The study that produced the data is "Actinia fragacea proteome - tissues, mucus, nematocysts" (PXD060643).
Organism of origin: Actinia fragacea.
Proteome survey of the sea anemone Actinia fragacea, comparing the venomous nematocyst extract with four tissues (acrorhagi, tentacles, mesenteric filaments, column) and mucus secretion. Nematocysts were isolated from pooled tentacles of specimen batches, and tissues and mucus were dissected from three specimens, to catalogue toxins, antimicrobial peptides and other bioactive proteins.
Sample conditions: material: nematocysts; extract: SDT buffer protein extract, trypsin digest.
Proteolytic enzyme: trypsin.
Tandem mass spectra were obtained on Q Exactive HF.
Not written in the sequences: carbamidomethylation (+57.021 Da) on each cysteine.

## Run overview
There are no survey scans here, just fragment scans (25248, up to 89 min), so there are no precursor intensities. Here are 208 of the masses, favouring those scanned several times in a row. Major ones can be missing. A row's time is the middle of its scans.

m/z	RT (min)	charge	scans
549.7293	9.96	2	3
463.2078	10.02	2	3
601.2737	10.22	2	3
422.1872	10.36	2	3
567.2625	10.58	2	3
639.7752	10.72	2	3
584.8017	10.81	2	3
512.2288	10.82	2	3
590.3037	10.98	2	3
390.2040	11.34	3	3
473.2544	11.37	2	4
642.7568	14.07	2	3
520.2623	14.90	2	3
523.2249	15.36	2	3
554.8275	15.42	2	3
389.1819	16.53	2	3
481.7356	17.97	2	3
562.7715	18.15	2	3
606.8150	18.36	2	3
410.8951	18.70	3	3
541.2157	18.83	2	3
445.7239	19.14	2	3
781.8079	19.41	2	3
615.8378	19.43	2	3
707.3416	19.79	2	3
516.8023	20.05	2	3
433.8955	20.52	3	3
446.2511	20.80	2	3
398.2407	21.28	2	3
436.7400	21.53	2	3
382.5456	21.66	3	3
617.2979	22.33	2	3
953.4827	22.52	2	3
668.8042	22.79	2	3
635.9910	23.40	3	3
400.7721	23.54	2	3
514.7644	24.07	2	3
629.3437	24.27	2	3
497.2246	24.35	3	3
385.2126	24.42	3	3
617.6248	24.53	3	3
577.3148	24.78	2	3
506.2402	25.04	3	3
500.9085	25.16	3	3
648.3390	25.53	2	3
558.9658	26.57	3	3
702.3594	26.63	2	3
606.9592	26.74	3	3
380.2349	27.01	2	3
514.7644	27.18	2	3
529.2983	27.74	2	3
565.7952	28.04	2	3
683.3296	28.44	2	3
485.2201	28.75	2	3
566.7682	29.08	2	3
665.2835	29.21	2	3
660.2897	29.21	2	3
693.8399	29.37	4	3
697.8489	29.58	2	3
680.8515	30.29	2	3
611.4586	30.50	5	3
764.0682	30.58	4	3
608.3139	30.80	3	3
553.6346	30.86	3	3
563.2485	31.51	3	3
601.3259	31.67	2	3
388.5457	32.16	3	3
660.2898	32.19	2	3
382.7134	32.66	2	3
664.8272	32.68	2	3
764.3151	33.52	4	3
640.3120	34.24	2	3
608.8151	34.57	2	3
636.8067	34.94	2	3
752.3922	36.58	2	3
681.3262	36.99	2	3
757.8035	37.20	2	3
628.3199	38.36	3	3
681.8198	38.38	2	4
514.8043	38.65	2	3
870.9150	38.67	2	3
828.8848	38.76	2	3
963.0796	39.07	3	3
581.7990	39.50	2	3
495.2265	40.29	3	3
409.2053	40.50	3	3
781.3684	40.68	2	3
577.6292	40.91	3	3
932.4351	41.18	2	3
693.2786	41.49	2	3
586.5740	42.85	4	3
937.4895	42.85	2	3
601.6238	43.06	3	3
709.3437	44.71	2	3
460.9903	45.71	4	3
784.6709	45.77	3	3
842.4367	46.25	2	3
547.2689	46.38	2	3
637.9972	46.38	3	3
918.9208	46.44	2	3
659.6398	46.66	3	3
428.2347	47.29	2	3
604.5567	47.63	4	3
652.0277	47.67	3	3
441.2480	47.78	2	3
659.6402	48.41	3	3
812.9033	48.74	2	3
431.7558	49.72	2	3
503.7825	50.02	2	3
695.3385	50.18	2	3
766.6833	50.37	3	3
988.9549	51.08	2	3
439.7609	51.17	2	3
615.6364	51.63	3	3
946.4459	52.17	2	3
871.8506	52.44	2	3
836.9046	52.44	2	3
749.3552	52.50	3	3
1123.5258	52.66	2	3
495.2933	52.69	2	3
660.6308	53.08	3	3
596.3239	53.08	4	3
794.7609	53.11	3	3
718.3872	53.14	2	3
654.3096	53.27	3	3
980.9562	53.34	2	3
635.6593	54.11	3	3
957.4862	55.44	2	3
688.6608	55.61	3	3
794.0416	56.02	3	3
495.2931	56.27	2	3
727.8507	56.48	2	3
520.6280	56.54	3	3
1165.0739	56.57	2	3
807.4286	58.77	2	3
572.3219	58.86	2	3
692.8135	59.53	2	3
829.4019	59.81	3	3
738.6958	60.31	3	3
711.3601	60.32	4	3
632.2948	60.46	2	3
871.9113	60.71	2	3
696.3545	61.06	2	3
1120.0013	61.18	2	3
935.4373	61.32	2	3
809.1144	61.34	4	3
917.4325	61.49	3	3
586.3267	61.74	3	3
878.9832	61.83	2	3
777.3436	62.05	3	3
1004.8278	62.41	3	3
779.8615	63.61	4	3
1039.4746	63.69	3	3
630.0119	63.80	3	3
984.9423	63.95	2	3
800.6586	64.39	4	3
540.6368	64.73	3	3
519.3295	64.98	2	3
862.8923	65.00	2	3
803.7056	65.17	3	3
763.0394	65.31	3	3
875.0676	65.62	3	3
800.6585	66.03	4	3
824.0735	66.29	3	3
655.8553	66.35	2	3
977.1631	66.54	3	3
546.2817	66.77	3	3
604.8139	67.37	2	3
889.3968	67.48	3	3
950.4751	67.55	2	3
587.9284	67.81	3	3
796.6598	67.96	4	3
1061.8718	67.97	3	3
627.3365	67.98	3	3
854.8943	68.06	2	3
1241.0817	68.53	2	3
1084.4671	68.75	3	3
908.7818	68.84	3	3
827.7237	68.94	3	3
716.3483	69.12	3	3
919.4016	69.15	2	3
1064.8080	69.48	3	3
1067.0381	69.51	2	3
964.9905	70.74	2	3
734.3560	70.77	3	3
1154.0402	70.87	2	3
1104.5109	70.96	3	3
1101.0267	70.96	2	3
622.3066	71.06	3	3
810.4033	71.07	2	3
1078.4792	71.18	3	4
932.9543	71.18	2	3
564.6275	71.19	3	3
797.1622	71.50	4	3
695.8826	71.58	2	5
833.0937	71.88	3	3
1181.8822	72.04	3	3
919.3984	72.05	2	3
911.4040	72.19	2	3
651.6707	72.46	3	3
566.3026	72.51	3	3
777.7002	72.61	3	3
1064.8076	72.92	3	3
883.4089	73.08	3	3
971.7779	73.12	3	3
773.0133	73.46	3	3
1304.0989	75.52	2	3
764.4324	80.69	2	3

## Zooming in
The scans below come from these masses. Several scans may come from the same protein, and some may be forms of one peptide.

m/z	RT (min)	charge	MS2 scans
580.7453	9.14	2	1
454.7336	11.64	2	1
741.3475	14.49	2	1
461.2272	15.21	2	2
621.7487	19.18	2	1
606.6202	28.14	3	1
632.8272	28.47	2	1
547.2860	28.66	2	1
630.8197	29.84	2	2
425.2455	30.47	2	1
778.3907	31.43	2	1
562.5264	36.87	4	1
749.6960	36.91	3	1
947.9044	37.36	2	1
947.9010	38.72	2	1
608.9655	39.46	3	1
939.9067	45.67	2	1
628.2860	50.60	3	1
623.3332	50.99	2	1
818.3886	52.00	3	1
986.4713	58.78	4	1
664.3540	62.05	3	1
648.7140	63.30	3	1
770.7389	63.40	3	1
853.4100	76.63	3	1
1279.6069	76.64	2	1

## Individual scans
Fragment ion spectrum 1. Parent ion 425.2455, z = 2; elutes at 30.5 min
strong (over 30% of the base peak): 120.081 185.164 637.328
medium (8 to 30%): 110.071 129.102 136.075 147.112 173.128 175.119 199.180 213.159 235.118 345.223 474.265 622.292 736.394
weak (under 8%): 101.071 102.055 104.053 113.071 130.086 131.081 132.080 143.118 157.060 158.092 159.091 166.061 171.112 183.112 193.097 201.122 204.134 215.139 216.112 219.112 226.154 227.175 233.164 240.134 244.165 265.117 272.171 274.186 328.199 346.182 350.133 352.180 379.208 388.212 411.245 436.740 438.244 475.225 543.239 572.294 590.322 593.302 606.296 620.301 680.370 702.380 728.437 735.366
Interpreted peaks:
175.119: y1 +R
345.223: y3 +GI
474.265: y4 +E
637.328: y5 +Y
736.394: y6 +V
213.159: b2 +LV
158.092: y1-NH3
328.199: y3-NH3
620.301: y5-NH3
185.164: a2
143.118: int(GI-CO)
171.112: int(GI)
350.133: int(YEG)
102.055: immonium E
136.075: immonium Y
Hits:
1. LVYEGIR, probability 95%

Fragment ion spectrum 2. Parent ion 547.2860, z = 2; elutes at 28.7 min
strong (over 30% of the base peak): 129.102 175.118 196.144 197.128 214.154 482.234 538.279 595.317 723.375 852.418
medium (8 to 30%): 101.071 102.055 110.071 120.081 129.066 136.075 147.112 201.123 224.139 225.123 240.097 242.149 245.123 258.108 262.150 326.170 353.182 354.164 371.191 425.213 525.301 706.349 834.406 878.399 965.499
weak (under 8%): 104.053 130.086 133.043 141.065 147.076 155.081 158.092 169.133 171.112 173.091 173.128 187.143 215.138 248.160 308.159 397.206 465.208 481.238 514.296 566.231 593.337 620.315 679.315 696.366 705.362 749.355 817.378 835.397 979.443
Interpreted peaks:
175.118: y1 +R
262.150: y2 +S
425.213: y3 +Y
482.234: y4 +G
595.317: y5 +L
723.375: y6 +Q
852.418: y7 +E
965.499: y8 +L
242.149: b2 +QL
371.191: b3 +E
158.092: y1-NH3
245.123: y2-NH3
465.208: y4-NH3
705.362: y6-H2O
706.349: y6-NH3
834.406: y7-H2O
835.397: y7-NH3
224.139: b2-H2O
225.123: b2-NH3
353.182: b3-H2O
354.164: b3-NH3
481.238: b4-H2O
101.071: a1
214.154: a2
538.279: parent-H2O++
171.112: int(LG)
240.097: int(EQ-H2O)
258.108: int(EQ)
102.055: immonium E
136.075: immonium Y
Hits:
1. QLEQLGYSR, probability 99%

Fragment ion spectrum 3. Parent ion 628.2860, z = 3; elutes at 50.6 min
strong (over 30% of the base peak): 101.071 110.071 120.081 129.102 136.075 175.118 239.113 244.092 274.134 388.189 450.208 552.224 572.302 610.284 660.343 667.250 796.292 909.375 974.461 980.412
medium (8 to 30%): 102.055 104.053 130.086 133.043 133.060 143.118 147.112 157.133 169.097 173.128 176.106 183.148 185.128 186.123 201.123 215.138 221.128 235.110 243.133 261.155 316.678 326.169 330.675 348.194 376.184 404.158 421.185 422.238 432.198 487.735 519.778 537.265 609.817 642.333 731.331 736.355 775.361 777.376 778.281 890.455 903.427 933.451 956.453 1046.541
Interpreted peaks:
147.112: y1 +K
261.155: y2 +N
421.185: y3 +C
552.224: y4 +M
667.250: y5 +D
796.292: y6 +E
909.375: y7 +I
980.412: y8 +A
239.113: b2 +HT
450.208: b5 +PGG
274.134: b6++ +P
660.343: b7 +L
330.675: b7++
388.189: b8++ +D
903.427: b9 +Q
974.461: b10 +A
487.735: b10++
129.102: y1-H2O
130.086: y1-NH3
404.158: y3-NH3
778.281: y6-H2O
432.198: b5-H2O
642.333: b7-H2O
956.453: b10-H2O
157.133: int(AI-CO)
185.128: int(AI)
215.138: int(IE-CO)
243.133: int(IE)
244.092: int(DQ)
326.169: int(PLD)
422.238: int(PGGPL)
537.265: int(PGGPLD)
101.071: immonium Q
102.055: immonium E
104.053: immonium M
110.071: immonium H
133.043: immonium C(cam)
Hits:
1. HTPGGPLDQAIEDMCNK, probability 99%

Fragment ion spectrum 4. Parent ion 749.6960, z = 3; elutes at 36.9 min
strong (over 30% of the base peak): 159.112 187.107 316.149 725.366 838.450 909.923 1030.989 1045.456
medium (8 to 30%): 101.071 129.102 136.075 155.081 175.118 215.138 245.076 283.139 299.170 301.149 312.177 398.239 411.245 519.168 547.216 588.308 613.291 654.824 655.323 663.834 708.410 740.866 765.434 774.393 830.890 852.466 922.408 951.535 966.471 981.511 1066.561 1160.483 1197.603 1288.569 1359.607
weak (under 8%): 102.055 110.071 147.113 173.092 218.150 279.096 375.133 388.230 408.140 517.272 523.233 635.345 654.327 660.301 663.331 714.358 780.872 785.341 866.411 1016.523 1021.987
Interpreted peaks:
147.113: y1 +K
218.150: y2 +A
613.291: y5 +HEE
785.341: y7 +GD
1045.456: y9 +PY
523.233: y9++
1160.483: y10 +D
1288.569: y11 +K
1359.607: y12 +A
830.890: y15++ +TSL
866.411: y16++ +A
909.923: y17++ +S
966.471: y18++ +I
1030.989: y19++ +E
187.107: b2 +SV
316.149: b3 +E
129.102: y1-H2O
1021.987: y19-H2O++
159.112: a2
155.081: int(AT-H2O)
173.092: int(AT)
102.055: immonium E
110.071: immonium H
136.075: immonium Y
Hits:
1. SVEISATSLAKDPYGDHEEAK, probability 99%

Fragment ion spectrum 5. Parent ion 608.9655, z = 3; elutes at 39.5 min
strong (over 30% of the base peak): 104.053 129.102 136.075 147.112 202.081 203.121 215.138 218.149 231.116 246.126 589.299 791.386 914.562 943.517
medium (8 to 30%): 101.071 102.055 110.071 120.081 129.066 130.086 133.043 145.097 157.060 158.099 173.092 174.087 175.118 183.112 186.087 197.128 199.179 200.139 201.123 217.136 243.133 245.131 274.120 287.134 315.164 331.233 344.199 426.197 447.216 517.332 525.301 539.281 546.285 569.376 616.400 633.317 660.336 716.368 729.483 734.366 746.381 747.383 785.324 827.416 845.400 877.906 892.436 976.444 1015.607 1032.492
Interpreted peaks:
147.112: y1 +K
218.149: y2 +A
447.216: y4 +ND
633.317: y6 +SV
734.366: y7 +T
791.386: y8 +G
892.436: y9 +T
231.116: b2 +MV
344.199: b3 +L
129.102: y1-H2O
130.086: y1-NH3
200.139: y2-H2O
201.123: y2-NH3
315.164: y3-H2O
1032.492: y11-H2O
203.121: a2
287.134: int(TQG)
101.071: immonium Q
104.053: immonium M
Hits:
1. MVLMATQGTTGTSVNDAK, probability 99%

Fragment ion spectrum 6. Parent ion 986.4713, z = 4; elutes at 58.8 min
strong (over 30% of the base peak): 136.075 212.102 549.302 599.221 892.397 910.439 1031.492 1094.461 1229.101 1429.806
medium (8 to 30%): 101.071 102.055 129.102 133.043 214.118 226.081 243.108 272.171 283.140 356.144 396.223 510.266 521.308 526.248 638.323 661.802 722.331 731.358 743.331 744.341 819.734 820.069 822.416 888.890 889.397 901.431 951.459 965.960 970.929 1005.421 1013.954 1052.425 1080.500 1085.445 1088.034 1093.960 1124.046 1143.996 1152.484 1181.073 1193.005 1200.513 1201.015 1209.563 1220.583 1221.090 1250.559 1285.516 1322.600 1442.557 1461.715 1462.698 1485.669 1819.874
Interpreted peaks: nothing assigned
Hits: unknown

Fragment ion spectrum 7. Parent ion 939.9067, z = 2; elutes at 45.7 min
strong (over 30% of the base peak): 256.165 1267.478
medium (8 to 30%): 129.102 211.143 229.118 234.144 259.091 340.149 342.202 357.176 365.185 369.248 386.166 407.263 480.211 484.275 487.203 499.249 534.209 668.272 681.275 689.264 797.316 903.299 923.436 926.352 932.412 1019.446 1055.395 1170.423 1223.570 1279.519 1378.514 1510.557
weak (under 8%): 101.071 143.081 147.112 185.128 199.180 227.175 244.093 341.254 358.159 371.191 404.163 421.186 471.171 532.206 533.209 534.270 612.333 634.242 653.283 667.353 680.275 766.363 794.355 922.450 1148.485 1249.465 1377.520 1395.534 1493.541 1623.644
Interpreted peaks:
147.112: y1 +K
234.144: y2 +S
365.185: y3 +M
480.211: y4 +D
668.272: y6 +GM
797.316: y7 +E
926.352: y8 +E
1055.395: y9 +E
1170.423: y10 +D
1267.478: y11 +P
634.242: y11++
1395.534: y12 +Q
1510.557: y13 +D
1623.644: y14 +L
143.081: b2 +AA
256.165: b3 +I
369.248: b4 +L
484.275: b5 +D
612.333: b6 +Q
129.102: y1-H2O
1249.465: y11-H2O
1377.520: y12-H2O
1378.514: y12-NH3
689.264: y12-H2O++
1493.541: y13-NH3
341.254: a4
185.128: int(AI)
199.180: int(IL-CO)
227.175: int(IL)
229.118: int(LD)
244.093: int(DQ)
259.091: int(EE)
342.202: int(ILD)
357.176: int(LDQ)
471.171: int(PDEE)
101.071: immonium Q
Hits:
1. AAILDQPDEEEGMDMSK, probability 99%

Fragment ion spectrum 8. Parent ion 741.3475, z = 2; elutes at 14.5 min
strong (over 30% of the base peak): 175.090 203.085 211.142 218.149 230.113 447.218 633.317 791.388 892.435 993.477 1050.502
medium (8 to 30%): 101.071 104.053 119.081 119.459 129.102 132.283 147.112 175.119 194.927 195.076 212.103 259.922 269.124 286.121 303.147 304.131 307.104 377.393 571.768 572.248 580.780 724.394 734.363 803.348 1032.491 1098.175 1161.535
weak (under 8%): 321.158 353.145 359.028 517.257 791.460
Compared with scan 5, the neutral mass is about 343.19 Da lighter. Shared peaks include that scan's y1, y2, y4, y6, y7, y8 and y9.
Interpreted peaks:
147.112: y1 +K
218.149: y2 +A
447.218: y4 +ND
633.317: y6 +SV
734.363: y7 +T
791.388: y8 +G
892.435: y9 +T
993.477: y10 +T
1050.502: y11 +G
203.085: b2 +MA
304.131: b3 +T
129.102: y1-H2O
1032.491: y11-H2O
1161.535: y12-NH3
580.780: y12-H2O++
286.121: b3-H2O
572.248: b6-H2O
175.090: a2
212.103: int(TQ-H2O)
230.113: int(TQ)
101.071: immonium Q
104.053: immonium M
Hits:
1. MATQGTTGTSVNDAK, probability 99%

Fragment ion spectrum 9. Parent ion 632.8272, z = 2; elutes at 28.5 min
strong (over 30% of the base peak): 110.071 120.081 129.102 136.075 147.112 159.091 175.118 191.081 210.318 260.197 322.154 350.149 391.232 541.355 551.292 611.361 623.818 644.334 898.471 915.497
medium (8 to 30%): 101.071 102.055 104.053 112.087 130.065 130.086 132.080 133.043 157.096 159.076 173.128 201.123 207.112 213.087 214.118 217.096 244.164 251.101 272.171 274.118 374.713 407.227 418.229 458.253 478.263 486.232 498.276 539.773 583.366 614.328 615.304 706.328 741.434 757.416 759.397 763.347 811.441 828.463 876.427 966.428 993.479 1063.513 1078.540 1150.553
Interpreted peaks:
175.118: y1 +R
272.171: y2 +P
541.355: y4 +IR
741.434: y6 +AE
828.463: y7 +S
915.497: y8 +S
458.253: y8++
551.292: y9++ +W
350.149: b2 +YW
993.479: b8
811.441: y7-NH3
898.471: y8-NH3
322.154: a2
623.818: parent-H2O++
102.055: immonium E
112.087: immonium R-NH3
136.075: immonium Y
159.091: immonium W
Hits:
1. YWSSAEIRPR, probability 99%

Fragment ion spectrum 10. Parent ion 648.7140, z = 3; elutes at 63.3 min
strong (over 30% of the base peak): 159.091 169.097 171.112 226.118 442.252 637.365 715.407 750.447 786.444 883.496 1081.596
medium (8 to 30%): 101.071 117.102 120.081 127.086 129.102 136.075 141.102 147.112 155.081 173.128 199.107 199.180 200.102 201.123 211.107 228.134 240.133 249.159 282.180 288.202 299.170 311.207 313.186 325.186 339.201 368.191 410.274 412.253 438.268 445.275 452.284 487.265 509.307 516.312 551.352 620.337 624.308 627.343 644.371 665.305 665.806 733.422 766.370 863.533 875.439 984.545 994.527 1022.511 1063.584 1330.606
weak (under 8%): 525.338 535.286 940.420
Interpreted peaks:
147.112: y1 +K
445.275: y4 +GQI
516.312: y5 +A
644.371: y6 +Q
715.407: y7 +A
786.444: y8 +A
883.496: y9 +P
442.252: y9++
984.545: y10 +T
1081.596: y11 +P
155.081: b2 +GP
226.118: b3 +A
339.201: b4 +I
438.268: b5 +V
509.307: b6 +A
637.365: b7 +Q
750.447: b8 +I
863.533: b9 +I
129.102: y1-H2O
627.343: y6-NH3
1063.584: y11-H2O
620.337: b7-NH3
733.422: b8-NH3
127.086: a2
311.207: a4
410.274: a5
141.102: int(PA-CO)
169.097: int(PA)
171.112: int(VA)
199.107: int(PT)
200.102: int(AQ)
240.133: int(PAA)
282.180: int(PAI)
299.170: int(VAQ)
313.186: int(AQI)
368.191: int(PAAQ)
412.253: int(IVAQ)
452.284: int(QIIP)
101.071: immonium Q
Hits:
1. GPAIVAQIIPTPAAQAGQIK, probability 99%

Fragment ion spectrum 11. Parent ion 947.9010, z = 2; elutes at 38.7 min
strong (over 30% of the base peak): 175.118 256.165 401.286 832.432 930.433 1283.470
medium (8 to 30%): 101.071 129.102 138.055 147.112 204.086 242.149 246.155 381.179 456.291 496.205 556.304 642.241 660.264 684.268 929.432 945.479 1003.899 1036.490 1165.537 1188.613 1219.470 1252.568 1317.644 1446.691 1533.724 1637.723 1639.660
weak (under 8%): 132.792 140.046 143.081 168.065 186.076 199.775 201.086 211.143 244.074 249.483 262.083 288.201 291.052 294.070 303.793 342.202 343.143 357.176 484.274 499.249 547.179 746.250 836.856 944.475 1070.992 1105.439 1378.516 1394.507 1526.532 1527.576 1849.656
Compared with scan 7, the neutral mass is about 15.99 Da heavier. Recurring here: that scan's b2, b3, b5 and y1. Shifted by that mass, divided by the ion's charge: scan 7's y3 to 381.179, y4 to 496.205, y6 to 684.268, y11 to 1283.470, y11++ to 642.241.
Interpreted peaks:
147.112: y1 +K
381.179: y3 +M[+15.9949]S
496.205: y4 +D
684.268: y6 +GM
1283.470: y11
642.241: y11++
1639.660: y14 +LDQ
143.081: b2 +AA
256.165: b3 +I
484.274: b5 +LD
129.102: y1-H2O
1219.470: y11-CH4SO
1394.507: y12-NH3
342.202: int(ILD)
357.176: int(LDQ)
101.071: immonium Q
Hits:
1. AAILDQPDEEEGMDM[+15.9949]SK, probability 90%

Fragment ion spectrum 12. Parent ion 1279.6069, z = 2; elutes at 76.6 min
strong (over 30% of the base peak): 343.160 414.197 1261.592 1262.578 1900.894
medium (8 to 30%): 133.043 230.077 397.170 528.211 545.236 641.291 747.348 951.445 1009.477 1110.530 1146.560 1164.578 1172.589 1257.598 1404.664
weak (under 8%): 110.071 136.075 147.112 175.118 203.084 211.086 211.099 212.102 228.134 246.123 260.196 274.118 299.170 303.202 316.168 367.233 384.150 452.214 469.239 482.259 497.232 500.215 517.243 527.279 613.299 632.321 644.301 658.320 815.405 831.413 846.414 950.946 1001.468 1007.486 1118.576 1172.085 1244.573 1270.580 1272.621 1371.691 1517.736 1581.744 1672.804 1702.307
Interpreted peaks:
147.112: y1 +K
260.196: y2 +I
632.321: y5 +QED
747.348: y6 +D
846.414: y7 +V
1009.477: y8 +Y
1110.530: y9 +T
1257.598: y10 +F
1404.664: y11 +F
1517.736: y12 +L
1900.894: y16
950.946: y16++
1007.486: y17++ +L
230.077: b2 +DN
343.160: b3 +I
414.197: b4 +A
545.236: b5 +M
658.320: b6 +L
397.170: b4-NH3
528.211: b5-NH3
641.291: b6-NH3
517.243: a5
203.084: int(AM)
212.102: int(PN)
228.134: int(NI)
299.170: int(NIA)
316.168: int(IAM)
384.150: int(PNGD)
497.232: int(PNGDL)
644.301: int(PNGDLF)
136.075: immonium Y
951.445: y16++ isotope
Hits:
1. DNIAMLPNGDLFFTYVDQEDIK, probability 98%

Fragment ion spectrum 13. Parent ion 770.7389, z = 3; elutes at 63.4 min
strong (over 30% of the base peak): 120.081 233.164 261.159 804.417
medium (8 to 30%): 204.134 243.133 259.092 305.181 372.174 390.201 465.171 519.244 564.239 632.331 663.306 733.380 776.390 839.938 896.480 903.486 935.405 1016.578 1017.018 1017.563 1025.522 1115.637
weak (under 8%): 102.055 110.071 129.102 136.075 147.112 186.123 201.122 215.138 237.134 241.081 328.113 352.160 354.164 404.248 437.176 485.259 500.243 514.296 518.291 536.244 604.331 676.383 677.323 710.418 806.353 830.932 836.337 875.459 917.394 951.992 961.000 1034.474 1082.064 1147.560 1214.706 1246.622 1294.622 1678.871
Interpreted peaks:
147.112: y1 +K
204.134: y2 +G
305.181: y3 +T
404.248: y4 +V
518.291: y5 +N
733.380: y7 +TN
804.417: y8 +A
903.486: y9 +V
1016.578: y10 +L
1115.637: y11 +V
1214.706: y12 +V
676.383: y13++ +H
896.480: y17++
961.000: y18++ +E
1025.522: y19++ +E
1082.064: y20++ +L
261.159: b2 +FL
390.201: b3 +E
519.244: b4 +E
632.331: b5 +L
1294.622: b11
1678.871: b15
839.938: b15++
129.102: y1-H2O
186.123: y2-H2O
951.992: y18-H2O++
1017.018: y19-NH3++
830.932: b15-H2O++
233.164: a2
604.331: a5
201.122: int(VT)
215.138: int(LE-CO)
237.134: int(HV)
241.081: int(EE-H2O)
243.133: int(LE)
259.092: int(EE)
328.113: int(PDD)
352.160: int(DHV)
354.164: int(LEE-H2O)
372.174: int(LEE)
465.171: int(PDDH)
485.259: int(LEEL)
564.239: int(PDDHV)
663.306: int(PDDHVV)
102.055: immonium E
110.071: immonium H
120.081: immonium F
Hits:
1. FLEELPDDHVVLVATNNVTGK, probability 99%

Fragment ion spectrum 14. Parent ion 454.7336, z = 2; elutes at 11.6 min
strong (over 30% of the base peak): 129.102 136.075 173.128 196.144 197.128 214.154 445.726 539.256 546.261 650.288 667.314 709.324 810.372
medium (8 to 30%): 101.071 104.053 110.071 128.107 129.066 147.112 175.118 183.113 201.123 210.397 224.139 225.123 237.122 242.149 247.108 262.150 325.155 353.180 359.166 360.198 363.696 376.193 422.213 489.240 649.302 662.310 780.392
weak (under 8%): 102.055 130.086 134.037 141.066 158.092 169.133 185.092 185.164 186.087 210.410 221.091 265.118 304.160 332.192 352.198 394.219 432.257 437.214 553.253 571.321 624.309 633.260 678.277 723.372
Interpreted peaks:
175.118: y1 +R
262.150: y2 +S
376.193: y3 +N
539.256: y4 +Y
667.314: y5 +Q
780.392: y6 +I
242.149: b2 +QI
158.092: y1-NH3
359.166: y3-NH3
649.302: y5-H2O
650.288: y5-NH3
325.155: y5-H2O++
224.139: b2-H2O
225.123: b2-NH3
352.198: b3-H2O
353.180: b3-NH3
101.071: a1
214.154: a2
445.726: parent-H2O++
136.075: immonium Y
Hits:
1. QIQYNSR, probability 99%
Probable second peptide in the scan: VTYGEGGAR, charge 2, m/z 455.23; its peaks: b2 201.123, y4 360.198, y5 489.240, y6 546.261, y7 709.324, y8 810.372

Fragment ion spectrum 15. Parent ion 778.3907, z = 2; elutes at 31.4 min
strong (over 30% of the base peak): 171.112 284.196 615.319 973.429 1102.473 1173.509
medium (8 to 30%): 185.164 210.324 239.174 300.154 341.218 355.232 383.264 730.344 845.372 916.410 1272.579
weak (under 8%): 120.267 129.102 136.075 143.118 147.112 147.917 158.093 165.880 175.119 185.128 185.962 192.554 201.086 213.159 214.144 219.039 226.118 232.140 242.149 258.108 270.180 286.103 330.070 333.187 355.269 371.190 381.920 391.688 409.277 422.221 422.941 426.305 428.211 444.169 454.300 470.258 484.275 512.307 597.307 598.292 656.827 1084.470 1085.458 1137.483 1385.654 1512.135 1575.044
Interpreted peaks:
175.119: y1 +R
232.140: y2 +G
333.187: y3 +T
615.319: y6 +PNA
730.344: y7 +D
845.372: y8 +D
916.410: y9 +A
973.429: y10 +G
1102.473: y11 +E
1173.509: y12 +A
1272.579: y13 +V
1385.654: y14 +I
171.112: b2 +VA
284.196: b3 +I
383.264: b4 +V
454.300: b5 +A
158.093: y1-NH3
597.307: y6-H2O
598.292: y6-NH3
1084.470: y11-H2O
143.118: a2
355.269: a4
426.305: a5
185.128: int(AI)
185.164: int(IV-CO)
201.086: int(AE)
213.159: int(IV)
258.108: int(AEG)
300.154: int(VAE)
355.232: int(AIVA)
Hits:
1. VAIVAEGADDPNATGR, probability 99%

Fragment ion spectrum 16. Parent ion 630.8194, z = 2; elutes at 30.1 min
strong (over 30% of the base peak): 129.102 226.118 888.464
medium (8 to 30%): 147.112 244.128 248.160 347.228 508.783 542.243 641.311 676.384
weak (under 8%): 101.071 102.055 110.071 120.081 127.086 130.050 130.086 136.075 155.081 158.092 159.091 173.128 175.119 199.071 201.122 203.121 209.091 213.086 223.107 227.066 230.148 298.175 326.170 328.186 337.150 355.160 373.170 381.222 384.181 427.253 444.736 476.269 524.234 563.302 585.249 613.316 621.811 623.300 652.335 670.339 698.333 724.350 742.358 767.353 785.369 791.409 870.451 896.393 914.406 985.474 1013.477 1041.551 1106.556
Interpreted peaks:
147.112: y1 +K
347.228: y3 +TV
563.302: y5 +TD
676.384: y6 +I
227.066: b2 +[-17.0265]-QD
355.160: b3 +K
585.249: b5 +TE
698.333: b6 +I
914.406: b8 +TD
129.102: y1-H2O
130.086: y1-NH3
888.464: y8-H2O
444.736: y8-H2O++
508.783: y9-H2O++
337.150: b3-H2O
896.393: b8-H2O
199.071: a2
670.339: a6
621.811: parent-H2O++
101.071: immonium Q
102.055: immonium E
Hits:
1. [-17.0265]-QDKTEITDTVK, probability 65%
2. [-17.0265]-QDKTEITDVTK, probability 35%

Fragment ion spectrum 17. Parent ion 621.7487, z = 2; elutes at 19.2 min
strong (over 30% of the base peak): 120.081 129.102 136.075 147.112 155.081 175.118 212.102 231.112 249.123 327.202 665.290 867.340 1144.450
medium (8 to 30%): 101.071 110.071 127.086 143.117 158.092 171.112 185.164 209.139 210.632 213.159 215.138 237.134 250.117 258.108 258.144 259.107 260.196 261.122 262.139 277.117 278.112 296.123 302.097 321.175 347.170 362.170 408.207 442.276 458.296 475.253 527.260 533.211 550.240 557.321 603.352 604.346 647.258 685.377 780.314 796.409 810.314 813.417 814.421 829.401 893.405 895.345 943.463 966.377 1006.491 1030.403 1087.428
Interpreted peaks:
147.112: y1 +K
321.175: y3 +SS
408.207: y4 +S
665.290: y6 +PC
780.314: y7 +D
895.345: y8 +D
966.377: y9 +A
277.117: b2 +EF
129.102: y1-H2O
259.107: b2-H2O
249.123: a2
302.097: int(ADD)
120.081: immonium F
Hits:
1. EFADDPCSSSK, probability 99%

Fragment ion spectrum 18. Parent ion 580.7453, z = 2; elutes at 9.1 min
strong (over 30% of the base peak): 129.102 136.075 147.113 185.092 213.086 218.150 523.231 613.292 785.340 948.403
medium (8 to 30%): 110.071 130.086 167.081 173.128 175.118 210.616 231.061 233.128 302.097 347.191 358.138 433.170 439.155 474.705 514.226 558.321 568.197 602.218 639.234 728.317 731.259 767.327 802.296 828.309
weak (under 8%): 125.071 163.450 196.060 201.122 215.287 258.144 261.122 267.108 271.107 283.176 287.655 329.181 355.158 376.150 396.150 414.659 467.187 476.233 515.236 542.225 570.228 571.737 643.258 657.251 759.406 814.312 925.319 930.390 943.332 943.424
Compared with scan 4, this peptide measures about 1086.59 Da lighter. The peaks in common include scan 4's y1, y2, y5, y7 and y9++.
Interpreted peaks:
147.113: y1 +K
218.150: y2 +A
347.191: y3 +E
476.233: y4 +E
613.292: y5 +H
728.317: y6 +D
785.340: y7 +G
948.403: y8 +Y
474.705: y8++
523.231: y9++ +P
213.086: b2 +DP
376.150: b3 +Y
433.170: b4 +G
943.332: b8
129.102: y1-H2O
130.086: y1-NH3
201.122: y2-NH3
329.181: y3-H2O
767.327: y7-H2O
930.390: y8-H2O
514.226: y9-H2O++
358.138: b3-H2O
185.092: a2
571.737: parent-H2O++
233.128: int(PY-CO)
261.122: int(PY)
267.108: int(HE)
396.150: int(HEE)
439.155: int(GDHE)
467.187: int(HEEA)
570.228: int(PYGDH)
110.071: immonium H
136.075: immonium Y
Hits:
1. DPYGDHEEAK, probability 99%

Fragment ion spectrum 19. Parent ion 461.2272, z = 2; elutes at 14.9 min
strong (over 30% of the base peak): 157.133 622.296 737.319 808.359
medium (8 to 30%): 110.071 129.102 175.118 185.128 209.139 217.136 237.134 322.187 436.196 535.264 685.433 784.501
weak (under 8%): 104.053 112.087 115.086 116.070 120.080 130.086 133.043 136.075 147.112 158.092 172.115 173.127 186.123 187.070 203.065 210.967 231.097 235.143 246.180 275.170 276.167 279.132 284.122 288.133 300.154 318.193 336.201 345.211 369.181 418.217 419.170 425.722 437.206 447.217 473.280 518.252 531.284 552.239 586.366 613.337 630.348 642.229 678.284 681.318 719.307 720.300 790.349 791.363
Interpreted peaks:
175.118: y1 +R
276.167: y2 +T
436.196: y3 +C
535.264: y4 +V
622.296: y5 +S
737.319: y6 +D
808.359: y7 +A
185.128: b2 +LA
300.154: b3 +D
158.092: y1-NH3
419.170: y3-NH3
719.307: y6-H2O
720.300: y6-NH3
790.349: y7-H2O
157.133: a2
187.070: int(AD)
203.065: int(DS)
112.087: immonium R-NH3
133.043: immonium C(cam)
Hits:
1. LADSVCTR, probability 99%
Probable second peptide in the scan: HVVLVAQR, charge 2, m/z 461.29; its peaks: b2 237.134, b3 336.201, y4 473.280, y5 586.366, y6 685.433, y7 784.501

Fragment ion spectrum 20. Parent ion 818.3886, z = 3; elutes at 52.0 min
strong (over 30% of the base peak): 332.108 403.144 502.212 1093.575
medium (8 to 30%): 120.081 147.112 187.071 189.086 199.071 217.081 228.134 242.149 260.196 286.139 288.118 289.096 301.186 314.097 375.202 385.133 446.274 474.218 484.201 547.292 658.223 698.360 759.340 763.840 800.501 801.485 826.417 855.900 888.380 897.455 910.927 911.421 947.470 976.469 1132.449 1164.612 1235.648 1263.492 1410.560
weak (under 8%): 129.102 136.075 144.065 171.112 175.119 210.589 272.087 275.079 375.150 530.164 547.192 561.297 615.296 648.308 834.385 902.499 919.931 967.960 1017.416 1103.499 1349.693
Interpreted peaks:
147.112: y1 +K
260.196: y2 +L
446.274: y3 +W
561.297: y4 +D
698.360: y5 +H
826.417: y6 +Q
897.455: y7 +A
1093.575: y9 +PV
547.292: y9++
1164.612: y10 +A
1235.648: y11 +A
1349.693: y12 +N
855.900: y15++ +CNS
919.931: y16++ +Q
976.469: y17++ +L
217.081: b2 +DT
332.108: b3 +D
403.144: b4 +A
502.212: b5 +V
615.296: b6 +L
129.102: y1-H2O
910.927: y16-H2O++
911.421: y16-NH3++
967.960: y17-NH3++
199.071: b2-H2O
314.097: b3-H2O
385.133: b4-H2O
484.201: b5-H2O
189.086: a2
375.150: a4
474.218: a5
171.112: int(AV)
187.071: int(DA)
242.149: int(LQ)
275.079: int(CN)
286.139: int(DAV)
288.118: int(TDA)
289.096: int(QC)
648.308: int(PVAQHD)
Hits:
1. DTDAVLQCNSNAAPVAQHDWLK, probability 99%
Probable second peptide in the scan: INFMDEEGYSNYR, charge 2, m/z 819.35; its peaks: y1 175.119, b2 228.134, b3 375.202, y6 759.340, y7 888.380, y9 1132.449, y10 1263.492, y11 1410.560

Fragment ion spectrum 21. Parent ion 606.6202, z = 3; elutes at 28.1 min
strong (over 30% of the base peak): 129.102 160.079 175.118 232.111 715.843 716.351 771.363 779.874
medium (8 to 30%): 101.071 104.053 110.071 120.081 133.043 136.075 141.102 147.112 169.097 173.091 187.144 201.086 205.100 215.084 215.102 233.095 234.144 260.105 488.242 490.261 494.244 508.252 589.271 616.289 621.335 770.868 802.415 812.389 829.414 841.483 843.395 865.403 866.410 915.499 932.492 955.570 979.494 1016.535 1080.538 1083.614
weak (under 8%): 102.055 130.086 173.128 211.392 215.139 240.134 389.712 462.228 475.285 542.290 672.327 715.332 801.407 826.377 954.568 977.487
Interpreted peaks:
175.118: y1 +R
490.261: y4 +SLD
672.327: y11++
715.843: y12++ +S
779.874: y13++ +Q
829.414: y14++ +V
260.105: b2 +CV
716.351: b6
494.244: b8++ +DR
770.868: y13-H2O++
771.363: y13-NH3++
133.043: a1
232.111: a2
101.071: immonium Q
102.055: immonium E
Hits:
1. CVQSLQDRDPESLDR, probability 99%
Probable second peptide in the scan: KELGNAPLTIR, charge 2, m/z 606.36; its peaks: b5 542.290, y8 841.483, y9 954.568, y10 1083.614

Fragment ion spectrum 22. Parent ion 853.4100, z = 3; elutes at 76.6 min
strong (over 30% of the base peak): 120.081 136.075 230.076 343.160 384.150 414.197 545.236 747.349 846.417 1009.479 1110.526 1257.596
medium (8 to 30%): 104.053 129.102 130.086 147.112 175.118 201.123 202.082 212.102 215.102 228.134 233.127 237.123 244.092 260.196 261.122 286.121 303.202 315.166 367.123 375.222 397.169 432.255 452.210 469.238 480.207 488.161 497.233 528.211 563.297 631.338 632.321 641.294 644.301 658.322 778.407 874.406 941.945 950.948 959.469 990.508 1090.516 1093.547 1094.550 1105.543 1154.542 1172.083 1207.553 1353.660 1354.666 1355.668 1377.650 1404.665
The same neutral mass as scan 12, at another charge and at about the same time. The peaks in common include scan 12's y5, y6, y7, y8, y9, y10, y11 and y16++.
Interpreted peaks:
147.112: y1 +K
260.196: y2 +I
375.222: y3 +D
632.321: y5 +QE
747.349: y6 +D
846.417: y7 +V
1009.479: y8 +Y
1110.526: y9 +T
1257.596: y10 +F
1404.665: y11 +F
950.948: y16++
230.076: b2 +DN
343.160: b3 +I
414.197: b4 +A
545.236: b5 +M
658.322: b6 +L
1154.542: b11
129.102: y1-H2O
130.086: y1-NH3
941.945: y16-H2O++
397.169: b4-NH3
528.211: b5-NH3
641.294: b6-NH3
202.082: a2
315.166: a3
212.102: int(PN)
215.102: int(VD)
228.134: int(NI)
244.092: int(DQ)
384.150: int(PNGD)
488.161: int(DQED)
497.233: int(PNGDL)
644.301: int(PNGDLF)
104.053: immonium M
120.081: immonium F
136.075: immonium Y
Hits:
1. DNIAMLPNGDLFFTYVDQEDIK, probability 99%

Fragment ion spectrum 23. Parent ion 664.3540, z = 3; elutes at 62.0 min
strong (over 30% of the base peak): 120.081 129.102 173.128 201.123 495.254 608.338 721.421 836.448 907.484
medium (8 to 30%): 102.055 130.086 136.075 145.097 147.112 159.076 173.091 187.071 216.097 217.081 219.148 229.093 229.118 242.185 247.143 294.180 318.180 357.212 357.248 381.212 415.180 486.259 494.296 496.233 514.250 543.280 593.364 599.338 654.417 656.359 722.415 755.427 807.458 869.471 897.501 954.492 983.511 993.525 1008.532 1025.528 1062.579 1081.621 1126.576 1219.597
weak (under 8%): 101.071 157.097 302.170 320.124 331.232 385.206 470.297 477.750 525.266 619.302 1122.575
Interpreted peaks:
147.112: y1 +K
294.180: y2 +F
381.212: y3 +S
495.254: y4 +N
608.338: y5 +L
721.421: y6 +L
836.448: y7 +D
907.484: y8 +A
1008.532: y9 +T
1122.575: y10 +N
242.185: b2 +LK
357.212: b3 +D
470.297: b4 +L
599.338: b5 +E
656.359: b6 +G
755.427: b7 +V
869.471: b8 +N
983.511: b9 +N
129.102: y1-H2O
130.086: y1-NH3
1219.597: y11-NH3
145.097: int(TA-CO)
157.097: int(GV)
159.076: int(EG-CO)
173.091: int(TA)
187.071: int(EG)
201.123: int(DL-CO)
216.097: int(NT)
229.093: int(NN)
229.118: int(DL)
415.180: int(DLEG)
102.055: immonium E
120.081: immonium F
Hits:
1. LKDLEGVNNTADLLNSFK, probability 99%

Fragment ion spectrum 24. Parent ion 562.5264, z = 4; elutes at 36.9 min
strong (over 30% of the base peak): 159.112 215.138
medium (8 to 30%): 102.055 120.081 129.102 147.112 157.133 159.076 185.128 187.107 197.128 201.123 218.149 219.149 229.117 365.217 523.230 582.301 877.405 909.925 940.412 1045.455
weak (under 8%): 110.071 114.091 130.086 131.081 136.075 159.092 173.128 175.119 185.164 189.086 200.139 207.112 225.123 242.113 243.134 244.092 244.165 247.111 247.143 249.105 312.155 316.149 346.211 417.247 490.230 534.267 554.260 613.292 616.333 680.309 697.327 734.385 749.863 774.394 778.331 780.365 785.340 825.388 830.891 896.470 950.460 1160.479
Same neutral mass as scan 4, in a different charge state and at about the same time. The peaks in common include that scan's y2, y5, y7, y9, y9++, y10, y15++ and y17++.
Interpreted peaks:
147.112: y1 +K
218.149: y2 +A
613.292: y5 +HEE
785.340: y7 +GD
1045.455: y9 +PY
523.230: y9++
1160.479: y10 +D
680.309: y12++ +AK
780.365: y14++ +SL
830.891: y15++ +T
554.260: y15+++
909.925: y17++ +SA
187.107: b2 +SV
316.149: b3 +E
129.102: y1-H2O
130.086: y1-NH3
200.139: y2-H2O
201.123: y2-NH3
159.112: a2
131.081: int(SA-CO)
157.133: int(LA-CO)
159.076: int(SA)
185.128: int(LA)
189.086: int(TS)
215.138: int(EI-CO)
225.123: int(EI-H2O)
229.117: int(VE)
243.134: int(EI)
102.055: immonium E
110.071: immonium H
136.075: immonium Y
Hits:
1. SVEISATSLAKDPYGDHEEAK, probability 99%

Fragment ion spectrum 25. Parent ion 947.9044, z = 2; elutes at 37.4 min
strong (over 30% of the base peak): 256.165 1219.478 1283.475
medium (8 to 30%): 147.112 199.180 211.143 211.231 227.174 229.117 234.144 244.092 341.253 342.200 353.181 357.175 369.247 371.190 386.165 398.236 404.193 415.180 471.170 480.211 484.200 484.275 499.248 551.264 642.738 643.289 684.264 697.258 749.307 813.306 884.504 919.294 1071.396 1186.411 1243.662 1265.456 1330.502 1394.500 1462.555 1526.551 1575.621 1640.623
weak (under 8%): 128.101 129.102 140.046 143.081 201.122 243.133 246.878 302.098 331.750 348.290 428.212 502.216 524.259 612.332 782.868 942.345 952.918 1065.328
The same precursor as scan 11. A modification may sit on another residue here, which would move the fragments between the two sites. Recurring here: that scan's b2, b3, b5, y1, y6 and y11.
Interpreted peaks:
147.112: y1 +K
234.144: y2 +S
480.211: y4 +DM
684.264: y6 +GM[+15.9949]
813.306: y7 +E
942.345: y8 +E
1071.396: y9 +E
1186.411: y10 +D
1283.475: y11 +P
1526.551: y13 +DQ
143.081: b2 +AA
256.165: b3 +I
369.247: b4 +L
484.275: b5 +D
612.332: b6 +Q
129.102: y1-H2O
749.307: y7-CH4SO
1219.478: y11-CH4SO
1265.456: y11-H2O
1394.500: y12-NH3
697.258: y12-H2O++
1462.555: y13-CH4SO
341.253: a4
199.180: int(IL-CO)
201.122: int(LD-CO)
227.174: int(IL)
229.117: int(LD)
244.092: int(DQ)
342.200: int(ILD)
357.175: int(LDQ)
471.170: int(PDEE)
Hits:
1. AAILDQPDEEEGM[+15.9949]DMSK, probability 95%
2. AAILDQPDEEEGMDM[+15.9949]SK, probability 5%

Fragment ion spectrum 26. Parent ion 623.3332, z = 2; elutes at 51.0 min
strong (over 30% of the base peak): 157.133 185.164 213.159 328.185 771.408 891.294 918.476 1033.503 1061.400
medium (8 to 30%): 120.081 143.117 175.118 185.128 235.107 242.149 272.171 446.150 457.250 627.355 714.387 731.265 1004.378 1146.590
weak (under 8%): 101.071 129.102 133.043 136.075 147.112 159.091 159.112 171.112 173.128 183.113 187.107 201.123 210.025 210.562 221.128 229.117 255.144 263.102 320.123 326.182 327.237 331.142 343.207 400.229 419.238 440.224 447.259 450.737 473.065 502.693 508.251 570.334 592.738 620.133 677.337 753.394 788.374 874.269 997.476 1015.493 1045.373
Interpreted peaks:
175.118: y1 +R
343.207: y3 +PA
400.229: y4 +G
457.250: y5 +G
570.334: y6 +L
627.355: y7 +G
714.387: y8 +S
771.408: y9 +G
918.476: y10 +F
1033.503: y11 +D
1146.590: y12 +L
213.159: b2 +VL
328.185: b3 +D
326.182: y3-NH3
440.224: y5-NH3
753.394: y9-H2O
450.737: y10-H2O++
1015.493: y11-H2O
508.251: y11-H2O++
185.164: a2
143.117: int(GL-CO)
171.112: int(GL)
201.123: int(LD-CO)
229.117: int(LD)
235.107: int(DF-CO)
263.102: int(DF)
320.123: int(DFG)
120.081: immonium F
Hits:
1. VLDFGSGLGGPAR, probability 98%

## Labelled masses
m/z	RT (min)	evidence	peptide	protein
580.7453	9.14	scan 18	DPYGDHEEAK	Catenin alpha-2-like (A0A6P8IB19)
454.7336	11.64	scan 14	QIQYNSR	Fibronectin type III domain-containing protein-like (A0A6P8GZP3)
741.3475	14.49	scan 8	MATQGTTGTSVNDAK	Catenin alpha-2-like (A0A6P8IB19)
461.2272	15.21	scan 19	LADSVCTR	Catenin alpha-2-like (A0A6P8IB19)
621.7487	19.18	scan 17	EFADDPCSSSK	Catenin alpha-2-like (A0A6P8IB19)
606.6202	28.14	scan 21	CVQSLQDRDPESLDR	Catenin alpha-2-like (A0A6P8IB19)
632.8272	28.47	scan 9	YWSSAEIRPR	Catenin alpha-2-like (A0A6P8IB19)
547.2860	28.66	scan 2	QLEQLGYSR	phosphoethanolamine N-methyltransferase (A0A6P8HIY7)
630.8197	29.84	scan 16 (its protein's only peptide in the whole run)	[-17.0265]-QDKTEITDTVK (uncertain)	Battenin (A0A6P8HN51), if the peptide is right (rests on one peptide)
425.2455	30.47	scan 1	LVYEGIR	Catenin alpha-2-like (A0A6P8IB19)
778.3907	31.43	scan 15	VAIVAEGADDPNATGR	Catenin alpha-2-like (A0A6P8IB19)
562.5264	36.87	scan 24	SVEISATSLAKDPYGDHEEAK	Catenin alpha-2-like (A0A6P8IB19)
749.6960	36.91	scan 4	SVEISATSLAKDPYGDHEEAK	Catenin alpha-2-like (A0A6P8IB19)
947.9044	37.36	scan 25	AAILDQPDEEEGM[+15.9949]DMSK (site uncertain)	Fibronectin type III domain-containing protein-like (A0A6P8GZP3)
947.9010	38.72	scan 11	AAILDQPDEEEGMDM[+15.9949]SK	Fibronectin type III domain-containing protein-like (A0A6P8GZP3)
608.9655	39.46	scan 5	MVLMATQGTTGTSVNDAK	Catenin alpha-2-like (A0A6P8IB19)
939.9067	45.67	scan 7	AAILDQPDEEEGMDMSK	Fibronectin type III domain-containing protein-like (A0A6P8GZP3)
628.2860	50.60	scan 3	HTPGGPLDQAIEDMCNK	Catenin alpha-2-like (A0A6P8IB19)
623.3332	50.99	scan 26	VLDFGSGLGGPAR	phosphoethanolamine N-methyltransferase (A0A6P8HIY7)
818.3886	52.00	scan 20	DTDAVLQCNSNAAPVAQHDWLK	Fibronectin type III domain-containing protein-like (A0A6P8GZP3)
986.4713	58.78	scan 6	unknown	-
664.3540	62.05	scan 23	LKDLEGVNNTADLLNSFK	Catenin alpha-2-like (A0A6P8IB19)
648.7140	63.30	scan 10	GPAIVAQIIPTPAAQAGQIK	Catenin alpha-2-like (A0A6P8IB19)
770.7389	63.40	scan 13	FLEELPDDHVVLVATNNVTGK	Catenin alpha-2-like (A0A6P8IB19)
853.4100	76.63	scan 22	DNIAMLPNGDLFFTYVDQEDIK	Fibronectin type III domain-containing protein-like (A0A6P8GZP3)
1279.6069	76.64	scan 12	DNIAMLPNGDLFFTYVDQEDIK	Fibronectin type III domain-containing protein-like (A0A6P8GZP3)

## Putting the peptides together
- Scans 1, 3, 4, 5, 8, 9, 10, 13, 15, 17, 18, 19, 21, 23 and 24: 14 peptides of Catenin alpha-2-like (LOC116299831, A0A6P8IB19, Actinia tenebrosa). These scans cover residues 116-126, 167-184, 323-330, 365-381, 533-547, 597-617, 624-630, 744-764, 806-815, 818-853 and 912-929 of its 1272 residues.
- Scans 2 and 26: 2 peptides of phosphoethanolamine N-methyltransferase (LOC116291760, A0A6P8HIY7, Actinia tenebrosa). These scans cover residues 22-30 and 68-80 of its 276 residues.
- Scans 7, 11, 12, 14, 20, 22 and 25: 4 peptides of Fibronectin type III domain-containing protein-like (LOC116286544, A0A6P8GZP3, Actinia tenebrosa). These scans cover residues 180-201, 456-477, 576-582 and 1202-1218 of its 1283 residues.